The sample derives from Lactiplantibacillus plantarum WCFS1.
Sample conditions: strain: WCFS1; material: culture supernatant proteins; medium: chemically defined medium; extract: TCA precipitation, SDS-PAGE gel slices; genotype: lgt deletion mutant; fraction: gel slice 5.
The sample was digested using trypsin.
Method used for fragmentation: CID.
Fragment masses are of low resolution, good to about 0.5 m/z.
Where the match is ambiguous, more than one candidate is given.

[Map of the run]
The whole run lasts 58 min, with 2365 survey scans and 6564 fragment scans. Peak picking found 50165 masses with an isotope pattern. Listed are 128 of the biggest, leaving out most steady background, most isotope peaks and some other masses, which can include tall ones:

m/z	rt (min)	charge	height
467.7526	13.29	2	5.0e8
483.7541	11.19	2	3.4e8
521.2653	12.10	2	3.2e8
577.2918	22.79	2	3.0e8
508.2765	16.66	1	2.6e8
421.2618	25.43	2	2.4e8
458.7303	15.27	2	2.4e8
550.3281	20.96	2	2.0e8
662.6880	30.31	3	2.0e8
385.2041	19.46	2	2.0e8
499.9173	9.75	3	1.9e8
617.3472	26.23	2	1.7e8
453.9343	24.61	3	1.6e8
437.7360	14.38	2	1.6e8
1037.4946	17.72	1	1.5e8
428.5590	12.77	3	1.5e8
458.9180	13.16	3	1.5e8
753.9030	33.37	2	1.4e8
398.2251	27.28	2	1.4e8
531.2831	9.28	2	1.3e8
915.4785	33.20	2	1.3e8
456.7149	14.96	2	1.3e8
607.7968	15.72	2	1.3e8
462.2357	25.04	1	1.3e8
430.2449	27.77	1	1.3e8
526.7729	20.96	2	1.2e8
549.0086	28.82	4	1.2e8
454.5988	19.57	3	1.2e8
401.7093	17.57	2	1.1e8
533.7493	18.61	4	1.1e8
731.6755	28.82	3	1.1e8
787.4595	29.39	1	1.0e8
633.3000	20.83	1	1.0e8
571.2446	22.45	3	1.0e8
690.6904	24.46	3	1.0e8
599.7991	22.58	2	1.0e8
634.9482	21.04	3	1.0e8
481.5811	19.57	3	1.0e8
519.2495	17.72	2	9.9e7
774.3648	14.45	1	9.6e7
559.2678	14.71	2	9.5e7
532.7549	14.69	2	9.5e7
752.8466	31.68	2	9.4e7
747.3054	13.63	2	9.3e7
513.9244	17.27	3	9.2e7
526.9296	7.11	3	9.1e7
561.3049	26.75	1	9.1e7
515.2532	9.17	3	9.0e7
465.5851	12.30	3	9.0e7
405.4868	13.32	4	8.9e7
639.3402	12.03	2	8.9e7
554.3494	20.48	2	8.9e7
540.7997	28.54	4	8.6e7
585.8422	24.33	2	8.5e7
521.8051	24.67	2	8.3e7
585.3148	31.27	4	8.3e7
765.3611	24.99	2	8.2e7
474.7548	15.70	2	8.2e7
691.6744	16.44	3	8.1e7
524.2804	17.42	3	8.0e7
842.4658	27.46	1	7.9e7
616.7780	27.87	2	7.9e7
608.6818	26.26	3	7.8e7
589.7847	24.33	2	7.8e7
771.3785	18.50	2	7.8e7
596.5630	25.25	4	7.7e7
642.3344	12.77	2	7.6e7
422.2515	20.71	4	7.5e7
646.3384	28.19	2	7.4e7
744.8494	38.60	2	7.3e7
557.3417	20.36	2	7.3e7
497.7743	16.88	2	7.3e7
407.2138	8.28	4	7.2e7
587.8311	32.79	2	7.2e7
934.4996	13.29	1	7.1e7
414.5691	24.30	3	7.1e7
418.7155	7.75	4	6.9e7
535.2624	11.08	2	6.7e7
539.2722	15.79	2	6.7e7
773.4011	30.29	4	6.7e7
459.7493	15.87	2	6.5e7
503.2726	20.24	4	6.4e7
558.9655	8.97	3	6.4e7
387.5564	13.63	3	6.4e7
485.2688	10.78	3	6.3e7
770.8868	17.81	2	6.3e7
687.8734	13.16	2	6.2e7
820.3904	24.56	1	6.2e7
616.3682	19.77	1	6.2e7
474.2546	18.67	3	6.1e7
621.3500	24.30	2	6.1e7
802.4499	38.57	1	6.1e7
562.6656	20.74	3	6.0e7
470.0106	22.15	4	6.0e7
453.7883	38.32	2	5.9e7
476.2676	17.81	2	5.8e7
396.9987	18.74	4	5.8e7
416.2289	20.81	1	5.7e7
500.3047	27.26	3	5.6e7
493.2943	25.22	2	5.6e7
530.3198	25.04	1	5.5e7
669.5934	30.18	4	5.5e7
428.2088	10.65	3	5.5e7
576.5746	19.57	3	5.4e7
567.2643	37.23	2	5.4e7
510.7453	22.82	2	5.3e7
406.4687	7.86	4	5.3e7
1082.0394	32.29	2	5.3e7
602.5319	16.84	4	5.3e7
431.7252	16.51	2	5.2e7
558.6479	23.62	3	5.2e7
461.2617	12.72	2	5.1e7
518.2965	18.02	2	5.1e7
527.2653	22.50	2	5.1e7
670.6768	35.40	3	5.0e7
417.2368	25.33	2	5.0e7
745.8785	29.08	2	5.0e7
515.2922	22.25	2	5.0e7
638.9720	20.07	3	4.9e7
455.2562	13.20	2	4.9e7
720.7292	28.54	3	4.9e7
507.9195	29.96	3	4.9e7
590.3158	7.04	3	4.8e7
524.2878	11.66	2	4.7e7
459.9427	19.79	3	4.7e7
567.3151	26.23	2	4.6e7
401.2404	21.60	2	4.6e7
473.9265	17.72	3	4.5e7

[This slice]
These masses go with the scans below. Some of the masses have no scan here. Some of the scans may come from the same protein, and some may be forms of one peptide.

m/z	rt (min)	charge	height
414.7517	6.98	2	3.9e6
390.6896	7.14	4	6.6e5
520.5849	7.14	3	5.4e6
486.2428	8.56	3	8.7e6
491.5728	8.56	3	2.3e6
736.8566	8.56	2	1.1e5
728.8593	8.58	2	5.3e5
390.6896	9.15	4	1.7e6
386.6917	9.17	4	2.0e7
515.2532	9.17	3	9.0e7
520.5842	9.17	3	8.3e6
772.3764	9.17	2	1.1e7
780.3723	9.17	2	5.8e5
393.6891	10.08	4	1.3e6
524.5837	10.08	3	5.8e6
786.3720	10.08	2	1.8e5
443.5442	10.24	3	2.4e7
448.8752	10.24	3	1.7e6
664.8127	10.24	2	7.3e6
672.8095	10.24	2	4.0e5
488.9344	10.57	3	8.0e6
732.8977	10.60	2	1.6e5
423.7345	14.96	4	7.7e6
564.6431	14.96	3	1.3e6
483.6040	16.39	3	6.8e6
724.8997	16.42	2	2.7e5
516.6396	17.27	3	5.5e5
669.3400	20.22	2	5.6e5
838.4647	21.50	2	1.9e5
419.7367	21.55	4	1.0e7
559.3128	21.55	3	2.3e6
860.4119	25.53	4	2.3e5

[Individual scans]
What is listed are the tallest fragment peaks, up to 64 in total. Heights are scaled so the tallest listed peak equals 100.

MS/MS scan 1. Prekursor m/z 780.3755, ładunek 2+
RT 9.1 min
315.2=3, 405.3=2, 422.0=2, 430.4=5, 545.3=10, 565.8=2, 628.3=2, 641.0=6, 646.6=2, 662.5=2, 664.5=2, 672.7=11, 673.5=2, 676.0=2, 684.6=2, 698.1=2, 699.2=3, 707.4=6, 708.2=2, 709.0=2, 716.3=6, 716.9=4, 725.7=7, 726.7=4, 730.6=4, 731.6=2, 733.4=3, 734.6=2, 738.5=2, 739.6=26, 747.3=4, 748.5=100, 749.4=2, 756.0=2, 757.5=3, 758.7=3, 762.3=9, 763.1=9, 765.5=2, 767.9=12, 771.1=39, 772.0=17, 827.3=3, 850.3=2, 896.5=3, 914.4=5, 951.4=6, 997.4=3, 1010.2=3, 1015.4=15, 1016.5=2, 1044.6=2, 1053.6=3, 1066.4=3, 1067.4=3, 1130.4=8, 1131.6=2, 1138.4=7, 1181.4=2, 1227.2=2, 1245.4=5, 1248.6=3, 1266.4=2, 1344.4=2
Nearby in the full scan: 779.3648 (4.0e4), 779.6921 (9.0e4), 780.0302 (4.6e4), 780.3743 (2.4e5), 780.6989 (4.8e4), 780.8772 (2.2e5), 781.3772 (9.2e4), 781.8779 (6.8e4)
Identified fragments: y_6 827.3, y_7 +S 914.4, y_8 +T 1015.4, y_9 +D 1130.4, y_9 2+ 565.8, y_10 +D 1245.4, y_11 2+ +V 672.7, b_3 +SKV 315.2, b_5 +DD 545.3, b_7 +TS 733.4, b_9 +YN 1010.2, b_10 +K 1138.4, y_8-H2O 997.4, b_7-NH3 716.3, b_11-H2O 1248.6, p-H2O 2+ 771.1, b_7 isotope 734.6, y_8 isotope 1016.5, y_9 isotope 1131.6
Sequence: SKVDDTSYNKQM[+15.9949]K (0.99)
Source protein: Lipoprotein, FMN-binding protein (lp_1070, F9UMN8)

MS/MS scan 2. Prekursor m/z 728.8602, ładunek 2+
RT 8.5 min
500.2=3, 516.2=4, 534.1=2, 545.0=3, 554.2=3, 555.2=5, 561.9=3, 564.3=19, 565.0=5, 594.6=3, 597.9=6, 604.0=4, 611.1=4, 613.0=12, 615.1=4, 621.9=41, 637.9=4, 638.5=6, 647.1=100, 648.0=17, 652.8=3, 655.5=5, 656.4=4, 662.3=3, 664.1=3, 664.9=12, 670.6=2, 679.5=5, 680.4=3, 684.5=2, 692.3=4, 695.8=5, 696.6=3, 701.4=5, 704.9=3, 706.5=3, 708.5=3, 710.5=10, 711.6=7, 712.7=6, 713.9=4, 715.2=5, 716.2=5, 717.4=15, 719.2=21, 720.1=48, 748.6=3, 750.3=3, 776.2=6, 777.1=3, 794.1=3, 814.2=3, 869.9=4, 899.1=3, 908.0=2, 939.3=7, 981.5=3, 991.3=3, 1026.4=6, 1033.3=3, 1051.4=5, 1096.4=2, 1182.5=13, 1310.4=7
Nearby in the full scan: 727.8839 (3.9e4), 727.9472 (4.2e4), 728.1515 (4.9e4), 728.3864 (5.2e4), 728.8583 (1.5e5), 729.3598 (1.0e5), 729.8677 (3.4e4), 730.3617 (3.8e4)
Identified fragments: y_4 534.1, y_5 +K 662.3, y_7 +YN 939.3, y_8 +S 1026.4, y_9 2+ +T 564.3, y_10 2+ +D 621.9, b_9 1051.4, b_10 +M 1182.5, b_11 +K 1310.4, y_4-H2O 516.2, y_10-H2O 2+ 613.0, b_5-H2O 500.2, b_9-H2O 1033.3, p-H2O 2+ 720.1
Sequence: VDDTSYNKQMKK (0.99)
Source protein: Lipoprotein, FMN-binding protein (lp_1070, F9UMN8)

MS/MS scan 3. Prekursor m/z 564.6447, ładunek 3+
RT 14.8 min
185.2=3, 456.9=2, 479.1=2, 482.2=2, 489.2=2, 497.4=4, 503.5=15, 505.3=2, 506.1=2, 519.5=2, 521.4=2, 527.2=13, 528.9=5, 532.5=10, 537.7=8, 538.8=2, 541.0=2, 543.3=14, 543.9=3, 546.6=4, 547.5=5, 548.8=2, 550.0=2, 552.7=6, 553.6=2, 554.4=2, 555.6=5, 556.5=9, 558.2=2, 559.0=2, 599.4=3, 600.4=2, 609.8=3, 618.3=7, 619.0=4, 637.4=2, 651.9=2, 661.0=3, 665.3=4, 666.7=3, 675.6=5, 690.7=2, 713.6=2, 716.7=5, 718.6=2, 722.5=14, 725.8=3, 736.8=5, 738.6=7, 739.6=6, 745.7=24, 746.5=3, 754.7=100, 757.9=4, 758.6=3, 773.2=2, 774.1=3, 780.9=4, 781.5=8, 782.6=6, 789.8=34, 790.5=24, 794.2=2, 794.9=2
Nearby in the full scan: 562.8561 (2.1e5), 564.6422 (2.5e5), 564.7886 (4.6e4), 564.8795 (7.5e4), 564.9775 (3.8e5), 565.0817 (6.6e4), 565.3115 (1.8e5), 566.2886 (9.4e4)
Identified fragments: y_5 599.4, y_10 2+ 618.3, y_11 2+ +N 675.6, y_13 2+ +GT 754.7, y_13 3+ 503.5, y_14 2+ +A 789.8, y_14 3+ 527.2, b_2 +IA 185.2, y_13-H2O 2+ 745.7, y_5 isotope 600.4
Sequence: IAGTNPKTYM[+15.9949]PKLNK (0.99)
Source protein: Lipoprotein, FMN-binding protein (lp_1070, F9UMN8)

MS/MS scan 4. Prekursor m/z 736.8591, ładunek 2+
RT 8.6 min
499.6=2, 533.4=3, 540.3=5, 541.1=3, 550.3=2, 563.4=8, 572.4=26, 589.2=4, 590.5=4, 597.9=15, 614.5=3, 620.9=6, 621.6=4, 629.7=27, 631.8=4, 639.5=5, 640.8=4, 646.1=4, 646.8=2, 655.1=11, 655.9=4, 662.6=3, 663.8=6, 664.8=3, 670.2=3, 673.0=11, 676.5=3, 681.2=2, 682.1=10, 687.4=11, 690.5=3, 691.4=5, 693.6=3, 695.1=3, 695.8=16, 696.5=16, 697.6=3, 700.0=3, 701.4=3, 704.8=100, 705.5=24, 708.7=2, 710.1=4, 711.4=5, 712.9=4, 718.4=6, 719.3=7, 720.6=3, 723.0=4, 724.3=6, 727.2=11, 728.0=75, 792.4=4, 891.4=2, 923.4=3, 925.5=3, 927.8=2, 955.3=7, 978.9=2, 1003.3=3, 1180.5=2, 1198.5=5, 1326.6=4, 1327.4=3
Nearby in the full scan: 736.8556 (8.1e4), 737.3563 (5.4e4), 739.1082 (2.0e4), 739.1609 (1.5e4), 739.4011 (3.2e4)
Against scan 2, the neutral mass is about 16.00 Da heavier. Shifted by that mass, divided by the ion's charge: that scan's b_10 to 1198.5, b_11 to 1326.6, y_4 to 550.3, y_9 2+ to 572.4, y_10 2+ to 629.7.
Identified fragments: y_4 550.3, y_6 +NK 792.4, y_9 2+ +TSY 572.4, y_10 2+ +D 629.7, y_11 2+ +D 687.4, b_6 681.2, b_8 +NK 923.4, b_10 +QM[+15.9949] 1198.5, b_11 +K 1326.6, y_4-NH3 533.4, b_10-H2O 1180.5, p-H2O 2+ 728.0, b_11 isotope 1327.4
Sequence: VDDTSYNKQM[+15.9949]KK (0.99)
Source protein: Lipoprotein, FMN-binding protein (lp_1070, F9UMN8)

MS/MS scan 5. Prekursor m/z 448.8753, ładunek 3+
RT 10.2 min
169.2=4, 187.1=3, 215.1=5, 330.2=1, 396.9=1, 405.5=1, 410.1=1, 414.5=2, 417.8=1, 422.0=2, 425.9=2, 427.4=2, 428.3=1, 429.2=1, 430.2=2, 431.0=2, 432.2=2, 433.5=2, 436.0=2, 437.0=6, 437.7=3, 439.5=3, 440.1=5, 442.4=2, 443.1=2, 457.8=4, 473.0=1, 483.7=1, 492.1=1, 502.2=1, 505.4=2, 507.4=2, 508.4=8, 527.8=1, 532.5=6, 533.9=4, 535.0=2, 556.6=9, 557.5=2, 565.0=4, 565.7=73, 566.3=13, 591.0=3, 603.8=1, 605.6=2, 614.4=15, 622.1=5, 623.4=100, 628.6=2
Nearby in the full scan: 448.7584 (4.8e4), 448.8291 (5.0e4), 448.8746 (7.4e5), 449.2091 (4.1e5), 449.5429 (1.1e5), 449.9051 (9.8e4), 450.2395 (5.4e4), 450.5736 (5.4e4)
Against scan 4, this peptide measures about 128.10 Da lighter. Moved by the same mass, divided by the ion's charge: that scan's y_9 2+ to 508.4 (y_8 2+ here), y_10 2+ to 565.7 (y_9 2+ here), y_11 2+ to 623.4 (y_10 2+ here).
Identified fragments: y_7 2+ 457.8, y_8 2+ +T 508.4, y_9 2+ +D 565.7, y_10 2+ +D 623.4, b_2 +VD 215.1, y_9-H2O 2+ 556.6, y_10-H2O 2+ 614.4, a_2 187.1
Sequence: VDDTSYNKQM[+15.9949]K (0.99)
Source protein: Lipoprotein, FMN-binding protein (lp_1070, F9UMN8)

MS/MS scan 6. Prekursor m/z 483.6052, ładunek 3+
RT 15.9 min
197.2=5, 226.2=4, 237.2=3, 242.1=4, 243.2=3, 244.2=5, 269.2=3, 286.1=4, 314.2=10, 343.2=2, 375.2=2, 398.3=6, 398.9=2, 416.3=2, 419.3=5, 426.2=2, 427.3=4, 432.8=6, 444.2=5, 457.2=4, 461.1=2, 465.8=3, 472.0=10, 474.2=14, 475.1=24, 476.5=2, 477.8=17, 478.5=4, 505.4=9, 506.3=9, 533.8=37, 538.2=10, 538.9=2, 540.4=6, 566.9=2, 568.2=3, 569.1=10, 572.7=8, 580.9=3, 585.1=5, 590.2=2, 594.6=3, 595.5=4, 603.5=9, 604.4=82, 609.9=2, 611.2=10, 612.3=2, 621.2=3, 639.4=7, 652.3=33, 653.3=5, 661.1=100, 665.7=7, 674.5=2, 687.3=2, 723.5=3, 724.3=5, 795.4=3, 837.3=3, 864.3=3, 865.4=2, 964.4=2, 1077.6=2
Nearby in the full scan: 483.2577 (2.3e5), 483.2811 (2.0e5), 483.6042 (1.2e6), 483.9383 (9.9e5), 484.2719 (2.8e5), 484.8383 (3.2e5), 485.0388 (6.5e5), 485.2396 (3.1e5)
Identified fragments: y_2 +PK 244.2, y_5 +TYM 639.4, y_7 2+ +PK 432.8, y_9 2+ +TN 540.4, y_10 2+ +G 569.1, y_11 2+ +A 604.4, y_12 2+ +I 661.1, b_2 +KI 242.1, b_11 2+ 603.5, b_12 2+ +P 652.3, y_2-H2O 226.2, y_4 or b_10 2+ 538.2, p-H2O 3+ 477.8
Sequence: KIAGTNPKTYMPK (0.99)
Source protein: Lipoprotein, FMN-binding protein (lp_1070, F9UMN8)

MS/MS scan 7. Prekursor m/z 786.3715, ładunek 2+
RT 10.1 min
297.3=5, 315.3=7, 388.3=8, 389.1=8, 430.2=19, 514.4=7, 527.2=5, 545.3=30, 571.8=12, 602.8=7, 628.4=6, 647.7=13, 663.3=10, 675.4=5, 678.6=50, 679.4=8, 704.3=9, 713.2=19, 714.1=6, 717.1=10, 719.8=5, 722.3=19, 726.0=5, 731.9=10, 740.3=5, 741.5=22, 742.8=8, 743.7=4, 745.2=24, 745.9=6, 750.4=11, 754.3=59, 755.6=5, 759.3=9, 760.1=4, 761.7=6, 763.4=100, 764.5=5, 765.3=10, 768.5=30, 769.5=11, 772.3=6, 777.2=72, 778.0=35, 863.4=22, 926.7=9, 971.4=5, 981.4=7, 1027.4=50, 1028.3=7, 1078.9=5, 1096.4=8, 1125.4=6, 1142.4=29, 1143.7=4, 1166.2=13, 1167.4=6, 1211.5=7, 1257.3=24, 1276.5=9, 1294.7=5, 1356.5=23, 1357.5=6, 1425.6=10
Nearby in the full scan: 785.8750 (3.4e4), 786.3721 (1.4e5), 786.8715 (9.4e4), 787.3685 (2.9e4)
Against scan 1, this peptide measures about 11.99 Da heavier. The peaks in common include that scan's b_3 and b_5. Shifted by that mass, divided by the ion's charge: scan 1's y_8 to 1027.4, y_9 to 1142.4, y_9 2+ to 571.8, y_10 to 1257.3, y_11 2+ to 678.6.
Identified fragments: y_8 1027.4, y_8 2+ 514.4, y_9 +D 1142.4, y_9 2+ 571.8, y_10 +D 1257.3, y_11 +V 1356.5, y_11 2+ 678.6, y_12 2+ +K 742.8, b_3 +SKV 315.3, b_4 +D 430.2, b_5 +D 545.3, b_10 1166.2, b_11 +Q 1294.7, b_11 2+ 647.7, b_12 +M 1425.6, b_12 2+ 713.2, y_3-H2O 388.3, y_9-NH3 1125.4, b_3-H2O 297.3, b_5-H2O 527.2, b_6-H2O 628.4, b_11-H2O 1276.5, p-H2O 2+ 777.2, y_8 isotope 1028.3, b_10 isotope 1167.4, y_11 isotope 1357.5
Sequence: SKVDDTS[+27.9949]YNKQMK (0.85)
Source protein: Lipoprotein, FMN-binding protein (lp_1070, F9UMN8)

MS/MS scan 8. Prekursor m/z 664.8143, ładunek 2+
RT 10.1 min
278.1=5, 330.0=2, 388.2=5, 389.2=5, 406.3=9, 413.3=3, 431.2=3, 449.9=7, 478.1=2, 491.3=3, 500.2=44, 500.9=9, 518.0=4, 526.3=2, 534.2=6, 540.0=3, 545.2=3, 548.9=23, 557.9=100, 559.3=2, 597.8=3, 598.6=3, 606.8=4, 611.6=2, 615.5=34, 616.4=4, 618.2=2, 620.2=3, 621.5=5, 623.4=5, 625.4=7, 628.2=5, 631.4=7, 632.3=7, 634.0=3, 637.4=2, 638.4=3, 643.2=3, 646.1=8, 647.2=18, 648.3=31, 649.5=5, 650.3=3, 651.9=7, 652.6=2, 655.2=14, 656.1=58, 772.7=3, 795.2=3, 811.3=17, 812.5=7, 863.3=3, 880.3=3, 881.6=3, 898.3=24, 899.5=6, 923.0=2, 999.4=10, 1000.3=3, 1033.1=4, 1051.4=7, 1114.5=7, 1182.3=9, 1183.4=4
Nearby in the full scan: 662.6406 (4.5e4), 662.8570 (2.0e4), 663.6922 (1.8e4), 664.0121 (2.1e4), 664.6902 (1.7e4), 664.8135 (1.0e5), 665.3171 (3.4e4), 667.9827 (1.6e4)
Against scan 5, the neutral mass is about 15.99 Da lighter. Moved by the same mass, divided by the ion's charge: scan 5's y_8 2+ to 500.2, y_9 2+ to 557.9, y_10 2+ to 615.5.
Identified fragments: y_2 +MK 278.1, y_4 +KQ 534.2, y_5 +N 648.3, y_6 +Y 811.3, y_7 +S 898.3, y_8 +T 999.4, y_8 2+ 500.2, y_9 +D 1114.5, y_9 2+ 557.9, y_10 2+ +D 615.5, b_3 +VDD 330.0, b_4 +T 431.2, b_5 +S 518.0, b_7 +YN 795.2, b_9 +KQ 1051.4, b_10 +M 1182.3, y_3-H2O 388.2, y_3-NH3 389.2, y_7-H2O 880.3, y_9-H2O 2+ 548.9, y_3 or y_6 2+ 406.3, p-H2O 2+ 656.1, y_6 isotope 812.5, y_8 isotope 1000.3, b_10 isotope 1183.4
Sequence: VDDTSYNKQMK (0.99)
Source protein: Lipoprotein, FMN-binding protein (lp_1070, F9UMN8)

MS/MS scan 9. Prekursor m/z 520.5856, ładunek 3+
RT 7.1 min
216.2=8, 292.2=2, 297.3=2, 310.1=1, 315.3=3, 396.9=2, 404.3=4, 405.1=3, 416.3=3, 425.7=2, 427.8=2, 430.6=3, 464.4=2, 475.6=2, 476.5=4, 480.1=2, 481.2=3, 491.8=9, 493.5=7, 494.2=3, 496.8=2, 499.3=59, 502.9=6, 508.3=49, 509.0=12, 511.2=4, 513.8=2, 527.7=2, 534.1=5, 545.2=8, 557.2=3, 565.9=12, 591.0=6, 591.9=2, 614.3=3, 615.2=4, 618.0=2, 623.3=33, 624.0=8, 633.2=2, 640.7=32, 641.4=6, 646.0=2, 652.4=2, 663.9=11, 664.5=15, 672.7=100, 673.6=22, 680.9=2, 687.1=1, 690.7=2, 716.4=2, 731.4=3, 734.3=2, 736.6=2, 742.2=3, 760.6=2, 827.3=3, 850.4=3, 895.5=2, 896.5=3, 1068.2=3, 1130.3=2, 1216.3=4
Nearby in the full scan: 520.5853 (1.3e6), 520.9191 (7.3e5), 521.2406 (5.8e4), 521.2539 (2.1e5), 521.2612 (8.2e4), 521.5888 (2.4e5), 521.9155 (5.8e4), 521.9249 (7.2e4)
Same neutral mass as scan 1, in a different charge state, but 2 min earlier. The peaks in common include scan 1's b_3, b_5, y_6, y_9 2+ and y_11 2+.
Identified fragments: y_5 664.5, y_6 +Y 827.3, y_8 2+ +TS 508.3, y_9 2+ +D 565.9, y_10 2+ +D 623.3, y_11 2+ +V 672.7, y_12 3+ +K 491.8, b_2 +SK 216.2, b_3 +V 315.3, b_5 +DD 545.2, y_8-H2O 2+ 499.3, y_11-H2O 2+ 663.9, b_3-H2O 297.3, b_9-H2O 2+ 496.8
Sequence: SKVDDTSYNKQM[+15.9949]K (0.99)
Source protein: Lipoprotein, FMN-binding protein (lp_1070, F9UMN8)

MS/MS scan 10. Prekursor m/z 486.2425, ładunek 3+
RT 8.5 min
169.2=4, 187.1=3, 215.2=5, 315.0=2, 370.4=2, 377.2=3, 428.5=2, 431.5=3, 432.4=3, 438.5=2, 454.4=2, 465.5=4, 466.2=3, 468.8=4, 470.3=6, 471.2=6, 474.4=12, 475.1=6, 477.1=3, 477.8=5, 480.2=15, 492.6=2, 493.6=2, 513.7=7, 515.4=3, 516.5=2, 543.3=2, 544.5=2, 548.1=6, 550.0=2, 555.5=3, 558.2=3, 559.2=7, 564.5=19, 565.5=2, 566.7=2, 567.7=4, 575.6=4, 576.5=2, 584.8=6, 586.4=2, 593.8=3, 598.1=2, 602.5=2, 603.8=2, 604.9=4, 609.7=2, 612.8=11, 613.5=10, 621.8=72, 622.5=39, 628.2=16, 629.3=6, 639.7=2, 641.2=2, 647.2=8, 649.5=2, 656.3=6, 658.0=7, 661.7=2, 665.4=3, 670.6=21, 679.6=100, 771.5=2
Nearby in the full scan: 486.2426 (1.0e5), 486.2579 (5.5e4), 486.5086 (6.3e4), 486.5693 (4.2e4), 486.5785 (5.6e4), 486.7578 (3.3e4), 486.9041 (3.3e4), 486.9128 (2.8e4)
Against scan 4, this peptide measures about 16.00 Da lighter. Shifted by that mass, divided by the ion's charge: that scan's y_9 2+ to 564.5, y_10 2+ to 621.8, y_11 2+ to 679.6.
Identified fragments: y_9 2+ 564.5, y_10 2+ +D 621.8, y_11 2+ +D 679.6, b_2 +VD 215.2, y_10-H2O 2+ 612.8, y_11-H2O 2+ 670.6, a_2 187.1, p-H2O 3+ 480.2
Sequence: VDDTSYNKQMKK (0.99)
Source protein: Lipoprotein, FMN-binding protein (lp_1070, F9UMN8)

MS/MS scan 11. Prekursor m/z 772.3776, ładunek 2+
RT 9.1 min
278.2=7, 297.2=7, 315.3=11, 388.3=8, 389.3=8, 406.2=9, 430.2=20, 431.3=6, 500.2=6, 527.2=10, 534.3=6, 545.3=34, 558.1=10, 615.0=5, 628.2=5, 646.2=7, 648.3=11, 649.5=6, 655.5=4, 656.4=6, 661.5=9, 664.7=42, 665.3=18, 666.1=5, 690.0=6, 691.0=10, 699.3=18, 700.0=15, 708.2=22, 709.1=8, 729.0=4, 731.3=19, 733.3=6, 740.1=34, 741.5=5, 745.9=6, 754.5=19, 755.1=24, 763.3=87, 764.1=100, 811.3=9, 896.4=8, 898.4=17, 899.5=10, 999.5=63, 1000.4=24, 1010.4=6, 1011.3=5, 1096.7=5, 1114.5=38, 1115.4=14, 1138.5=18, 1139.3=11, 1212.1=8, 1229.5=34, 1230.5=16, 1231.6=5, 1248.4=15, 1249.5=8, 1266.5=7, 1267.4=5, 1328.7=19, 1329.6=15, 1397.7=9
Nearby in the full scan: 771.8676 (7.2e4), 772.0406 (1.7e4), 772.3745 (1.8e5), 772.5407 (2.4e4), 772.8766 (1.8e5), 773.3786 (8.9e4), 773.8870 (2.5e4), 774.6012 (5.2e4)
Relative to scan 9, this peptide measures about 15.99 Da lighter. The peaks in common include that scan's b_3 and b_5. Shifted by that mass, divided by the ion's charge: scan 9's y_5 to 648.3, y_6 to 811.3, y_8 2+ to 500.2, y_9 2+ to 558.1, y_11 2+ to 664.7.
Identified fragments: y_2 +MK 278.2, y_3 +Q 406.2, y_4 +K 534.3, y_5 +N 648.3, y_6 +Y 811.3, y_7 +S 898.4, y_8 +T 999.5, y_8 2+ 500.2, y_9 +D 1114.5, y_9 2+ 558.1, y_10 +D 1229.5, y_11 +V 1328.7, y_11 2+ 664.7, y_12 2+ +K 729.0, b_3 +SKV 315.3, b_4 +D 430.2, b_5 +D 545.3, b_6 +T 646.2, b_7 +S 733.3, b_8 +Y 896.4, b_9 +N 1010.4, b_10 +K 1138.5, b_11 +Q 1266.5, b_12 +M 1397.7, b_12 2+ 699.3, y_3-H2O 388.3, b_3-H2O 297.2, b_5-H2O 527.2, b_6-H2O 628.2, p-H2O 2+ 763.3, b_4 isotope 431.3, y_5 isotope 649.5, y_7 isotope 899.5, y_8 isotope 1000.4, b_9 isotope 1011.3, y_9 isotope 1115.4, b_10 isotope 1139.3, y_10 isotope 1230.5, b_11 isotope 1267.4, y_11 isotope 1329.6
Sequence: SKVDDTSYNKQMK (0.99)
Source protein: Lipoprotein, FMN-binding protein (lp_1070, F9UMN8)

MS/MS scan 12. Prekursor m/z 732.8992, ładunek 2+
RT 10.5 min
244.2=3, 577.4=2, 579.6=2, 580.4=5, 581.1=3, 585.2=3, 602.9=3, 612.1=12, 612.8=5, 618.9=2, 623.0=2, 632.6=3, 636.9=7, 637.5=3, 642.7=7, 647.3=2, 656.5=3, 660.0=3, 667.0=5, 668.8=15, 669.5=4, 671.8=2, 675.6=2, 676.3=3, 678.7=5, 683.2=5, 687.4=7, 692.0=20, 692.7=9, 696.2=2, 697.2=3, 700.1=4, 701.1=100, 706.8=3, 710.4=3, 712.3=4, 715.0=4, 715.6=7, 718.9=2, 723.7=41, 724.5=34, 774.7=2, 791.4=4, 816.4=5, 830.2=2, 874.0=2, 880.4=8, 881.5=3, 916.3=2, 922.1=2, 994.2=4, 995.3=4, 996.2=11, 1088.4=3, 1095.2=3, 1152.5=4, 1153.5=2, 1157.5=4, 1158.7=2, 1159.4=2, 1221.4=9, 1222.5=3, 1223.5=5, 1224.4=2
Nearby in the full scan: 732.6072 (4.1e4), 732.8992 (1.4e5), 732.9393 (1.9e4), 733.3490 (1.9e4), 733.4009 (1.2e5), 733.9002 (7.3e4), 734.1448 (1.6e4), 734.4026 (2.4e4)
Compared with scan 6, this peptide measures about 15.99 Da heavier. Shared peaks include scan 6's y_2. Shifted by that mass, divided by the ion's charge: that scan's y_11 2+ to 612.1, y_12 2+ to 668.8.
Identified fragments: y_2 +PK 244.2, y_7 880.4, y_8 +N 994.2, y_10 +GT 1152.5, y_11 +A 1223.5, y_11 2+ 612.1, y_12 2+ +I 668.8, b_6 585.2, b_11 1221.4, p-H2O 2+ 723.7, y_7 isotope 881.5, y_10 isotope 1153.5, b_11 isotope 1222.5, y_11 isotope 1224.4
Sequence: KIAGTNPKTYM[+15.9949]PK (0.99)
Source protein: Lipoprotein, FMN-binding protein (lp_1070, F9UMN8)

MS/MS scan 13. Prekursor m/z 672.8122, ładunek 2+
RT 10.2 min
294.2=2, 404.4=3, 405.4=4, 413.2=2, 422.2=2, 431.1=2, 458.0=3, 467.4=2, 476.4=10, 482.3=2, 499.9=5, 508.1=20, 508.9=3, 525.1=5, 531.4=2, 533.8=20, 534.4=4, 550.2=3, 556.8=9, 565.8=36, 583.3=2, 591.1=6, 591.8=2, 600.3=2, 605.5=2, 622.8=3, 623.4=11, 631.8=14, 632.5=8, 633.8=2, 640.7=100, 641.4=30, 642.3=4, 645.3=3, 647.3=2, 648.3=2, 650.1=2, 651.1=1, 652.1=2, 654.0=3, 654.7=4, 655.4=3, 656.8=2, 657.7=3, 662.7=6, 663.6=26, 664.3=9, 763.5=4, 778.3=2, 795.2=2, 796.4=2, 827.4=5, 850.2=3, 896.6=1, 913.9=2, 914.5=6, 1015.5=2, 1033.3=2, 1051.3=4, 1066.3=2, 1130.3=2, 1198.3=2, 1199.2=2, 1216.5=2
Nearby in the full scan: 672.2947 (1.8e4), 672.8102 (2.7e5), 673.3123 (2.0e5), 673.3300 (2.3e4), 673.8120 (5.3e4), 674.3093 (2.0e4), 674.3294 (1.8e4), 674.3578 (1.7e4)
Same neutral mass as scan 5, in a different charge state and at about the same time. Shared peaks include that scan's y_8 2+, y_9 2+ and y_10 2+.
Identified fragments: y_2 +M[+15.9949]K 294.2, y_3 +Q 422.2, y_4 +K 550.2, y_5 +N 664.3, y_6 +Y 827.4, y_7 +S 914.5, y_8 2+ +T 508.1, y_9 2+ +D 565.8, y_10 2+ +D 623.4, b_4 431.1, b_9 1051.3, b_10 +M[+15.9949] 1198.3, y_9-H2O 2+ 556.8, p-H2O 2+ 663.6, b_10 isotope 1199.2
Sequence: VDDTSYNKQM[+15.9949]K (0.99)
Source protein: Lipoprotein, FMN-binding protein (lp_1070, F9UMN8)

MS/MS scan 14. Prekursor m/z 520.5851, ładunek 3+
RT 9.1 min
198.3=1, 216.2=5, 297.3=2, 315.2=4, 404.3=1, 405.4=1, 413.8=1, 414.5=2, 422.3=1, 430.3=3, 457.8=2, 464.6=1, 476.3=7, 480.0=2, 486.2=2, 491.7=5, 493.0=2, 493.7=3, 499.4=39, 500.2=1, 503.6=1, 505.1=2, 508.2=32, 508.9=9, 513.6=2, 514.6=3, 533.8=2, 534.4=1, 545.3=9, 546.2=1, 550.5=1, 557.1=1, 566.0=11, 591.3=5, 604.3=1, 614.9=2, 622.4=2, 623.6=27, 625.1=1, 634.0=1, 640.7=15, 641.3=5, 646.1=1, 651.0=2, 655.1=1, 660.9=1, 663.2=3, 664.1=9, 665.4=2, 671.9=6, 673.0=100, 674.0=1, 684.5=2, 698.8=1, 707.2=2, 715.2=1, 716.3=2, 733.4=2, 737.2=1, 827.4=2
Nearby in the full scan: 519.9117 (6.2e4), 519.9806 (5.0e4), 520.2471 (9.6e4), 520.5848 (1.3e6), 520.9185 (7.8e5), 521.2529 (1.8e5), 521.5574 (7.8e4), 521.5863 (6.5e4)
Same precursor as scan 9, but 2 min later. The peaks in common include that scan's b_2, b_3, b_5, y_8 2+, y_9 2+, y_10 2+ and y_11 2+.
Identified fragments: y_6 2+ 414.5, y_8 2+ +TS 508.2, y_9 2+ +D 566.0, y_10 2+ +D 623.6, y_11 2+ +V 673.0, b_2 +SK 216.2, b_3 +V 315.2, b_4 +D 430.3, b_5 +D 545.3, b_7 +TS 733.4, y_8-H2O 2+ 499.4, y_11-H2O 2+ 664.1, b_7-NH3 716.3, b_5 isotope 546.2
Sequence: SKVDDTSYNKQM[+15.9949]K (0.99)
Source protein: Lipoprotein, FMN-binding protein (lp_1070, F9UMN8)

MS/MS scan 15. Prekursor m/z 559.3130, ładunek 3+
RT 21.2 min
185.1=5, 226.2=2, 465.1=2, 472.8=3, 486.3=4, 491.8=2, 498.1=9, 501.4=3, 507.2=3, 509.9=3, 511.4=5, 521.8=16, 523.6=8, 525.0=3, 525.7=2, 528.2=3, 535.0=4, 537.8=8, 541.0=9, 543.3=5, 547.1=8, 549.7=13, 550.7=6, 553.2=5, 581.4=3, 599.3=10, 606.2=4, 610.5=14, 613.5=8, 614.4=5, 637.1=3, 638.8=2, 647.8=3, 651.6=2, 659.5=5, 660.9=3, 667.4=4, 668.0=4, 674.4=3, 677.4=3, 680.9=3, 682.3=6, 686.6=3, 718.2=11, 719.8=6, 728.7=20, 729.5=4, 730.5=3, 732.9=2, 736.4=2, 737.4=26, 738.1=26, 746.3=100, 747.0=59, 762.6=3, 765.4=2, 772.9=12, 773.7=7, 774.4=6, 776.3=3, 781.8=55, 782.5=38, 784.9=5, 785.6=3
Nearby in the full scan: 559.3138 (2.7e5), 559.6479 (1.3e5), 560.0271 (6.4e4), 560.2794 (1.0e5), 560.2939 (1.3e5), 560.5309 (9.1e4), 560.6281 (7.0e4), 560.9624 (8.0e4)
Compared with scan 3, the neutral mass is about 16.00 Da lighter. Recurring here: scan 3's b_2 and y_5. Moved by the same mass, divided by the ion's charge: scan 3's y_10 2+ to 610.5, y_13 2+ to 746.3, y_14 2+ to 781.8, y_14 3+ to 521.8.
Identified fragments: y_5 599.3, y_10 2+ 610.5, y_12 2+ +TN 718.2, y_13 2+ +G 746.3, y_14 2+ +A 781.8, y_14 3+ 521.8, b_2 +IA 185.1, b_7 682.3, y_13-H2O 2+ 737.4, y_14-H2O 2+ 772.9, y_8 2+ or y_13 3+ 498.1
Sequence: IAGTNPKTYMPKLNK (0.99)
Source protein: Lipoprotein, FMN-binding protein (lp_1070, F9UMN8)

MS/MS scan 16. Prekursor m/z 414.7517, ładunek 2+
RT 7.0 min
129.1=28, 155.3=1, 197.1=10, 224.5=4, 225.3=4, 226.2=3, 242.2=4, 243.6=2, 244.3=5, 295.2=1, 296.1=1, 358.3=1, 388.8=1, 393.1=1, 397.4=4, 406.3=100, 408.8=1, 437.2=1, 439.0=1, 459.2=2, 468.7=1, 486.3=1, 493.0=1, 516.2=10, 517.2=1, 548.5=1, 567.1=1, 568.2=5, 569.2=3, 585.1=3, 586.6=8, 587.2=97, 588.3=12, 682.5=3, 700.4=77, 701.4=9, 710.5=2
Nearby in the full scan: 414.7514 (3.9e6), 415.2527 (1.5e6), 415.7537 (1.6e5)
Against scan 12, the neutral mass is about 636.29 Da lighter. Shared peaks include scan 12's b_6 and y_2. Moved by the same mass: that scan's y_10 to 516.2 (y_5 here), y_11 to 587.2 (y_6 here).
Identified fragments: y_2 +PK 244.3, y_5 +GTN 516.2, y_6 +A 587.2, y_7 +I 700.4, b_2 +KI 242.2, b_6 585.1, y_1-H2O 129.1, b_2-NH3 225.3, b_6-NH3 568.2, y_5 isotope 517.2, y_6 isotope 588.3, y_7 isotope 701.4
Sequence: KIAGTNPK (0.99)
Source protein: Lipoprotein, FMN-binding protein (lp_1070, F9UMN8)

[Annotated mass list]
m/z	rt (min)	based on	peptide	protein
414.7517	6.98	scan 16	KIAGTNPK	Lipoprotein, FMN-binding protein (F9UMN8)
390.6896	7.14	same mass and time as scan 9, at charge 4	SKVDDTSYNKQM[+15.9949]K	Lipoprotein, FMN-binding protein (F9UMN8)
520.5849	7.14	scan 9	SKVDDTSYNKQM[+15.9949]K	Lipoprotein, FMN-binding protein (F9UMN8)
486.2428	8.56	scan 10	VDDTSYNKQMKK	Lipoprotein, FMN-binding protein (F9UMN8)
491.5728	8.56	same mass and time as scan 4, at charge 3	VDDTSYNKQM[+15.9949]KK	Lipoprotein, FMN-binding protein (F9UMN8)
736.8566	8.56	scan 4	VDDTSYNKQM[+15.9949]KK	Lipoprotein, FMN-binding protein (F9UMN8)
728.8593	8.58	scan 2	VDDTSYNKQMKK	Lipoprotein, FMN-binding protein (F9UMN8)
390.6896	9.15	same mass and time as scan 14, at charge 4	SKVDDTSYNKQM[+15.9949]K	Lipoprotein, FMN-binding protein (F9UMN8)
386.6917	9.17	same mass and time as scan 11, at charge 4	SKVDDTSYNKQMK	Lipoprotein, FMN-binding protein (F9UMN8)
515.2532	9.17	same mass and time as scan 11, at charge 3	SKVDDTSYNKQMK	Lipoprotein, FMN-binding protein (F9UMN8)
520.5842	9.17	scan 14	SKVDDTSYNKQM[+15.9949]K	Lipoprotein, FMN-binding protein (F9UMN8)
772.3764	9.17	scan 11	SKVDDTSYNKQMK	Lipoprotein, FMN-binding protein (F9UMN8)
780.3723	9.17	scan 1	SKVDDTSYNKQM[+15.9949]K	Lipoprotein, FMN-binding protein (F9UMN8)
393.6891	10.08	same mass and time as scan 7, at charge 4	SKVDDTS[+27.9949]YNKQMK	Lipoprotein, FMN-binding protein (F9UMN8)
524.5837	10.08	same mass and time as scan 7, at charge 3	SKVDDTS[+27.9949]YNKQMK	Lipoprotein, FMN-binding protein (F9UMN8)
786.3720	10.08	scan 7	SKVDDTS[+27.9949]YNKQMK	Lipoprotein, FMN-binding protein (F9UMN8)
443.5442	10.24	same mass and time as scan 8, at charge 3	VDDTSYNKQMK	Lipoprotein, FMN-binding protein (F9UMN8)
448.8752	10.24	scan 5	VDDTSYNKQM[+15.9949]K	Lipoprotein, FMN-binding protein (F9UMN8)
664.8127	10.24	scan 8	VDDTSYNKQMK	Lipoprotein, FMN-binding protein (F9UMN8)
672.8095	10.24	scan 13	VDDTSYNKQM[+15.9949]K	Lipoprotein, FMN-binding protein (F9UMN8)
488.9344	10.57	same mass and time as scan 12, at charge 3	KIAGTNPKTYM[+15.9949]PK	Lipoprotein, FMN-binding protein (F9UMN8)
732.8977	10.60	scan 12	KIAGTNPKTYM[+15.9949]PK	Lipoprotein, FMN-binding protein (F9UMN8)
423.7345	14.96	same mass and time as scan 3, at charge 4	IAGTNPKTYM[+15.9949]PKLNK	Lipoprotein, FMN-binding protein (F9UMN8)
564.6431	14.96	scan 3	IAGTNPKTYM[+15.9949]PKLNK	Lipoprotein, FMN-binding protein (F9UMN8)
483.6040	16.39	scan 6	KIAGTNPKTYMPK	Lipoprotein, FMN-binding protein (F9UMN8)
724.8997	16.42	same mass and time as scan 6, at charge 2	KIAGTNPKTYMPK	Lipoprotein, FMN-binding protein (F9UMN8)
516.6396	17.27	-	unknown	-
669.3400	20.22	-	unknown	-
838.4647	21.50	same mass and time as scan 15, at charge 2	IAGTNPKTYMPKLNK	Lipoprotein, FMN-binding protein (F9UMN8)
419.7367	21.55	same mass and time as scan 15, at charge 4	IAGTNPKTYMPKLNK	Lipoprotein, FMN-binding protein (F9UMN8)
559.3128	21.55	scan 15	IAGTNPKTYMPKLNK	Lipoprotein, FMN-binding protein (F9UMN8)
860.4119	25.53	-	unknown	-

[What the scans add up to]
- Scans 1, 2, 3, 4, 5, 6, 7, 8, 9, 10, 11, 12, 13, 14, 15 and 16: 6 peptides of Lipoprotein, FMN-binding protein (lp_1070, F9UMN8). These scans cover residues 103-131 of its 308 residues.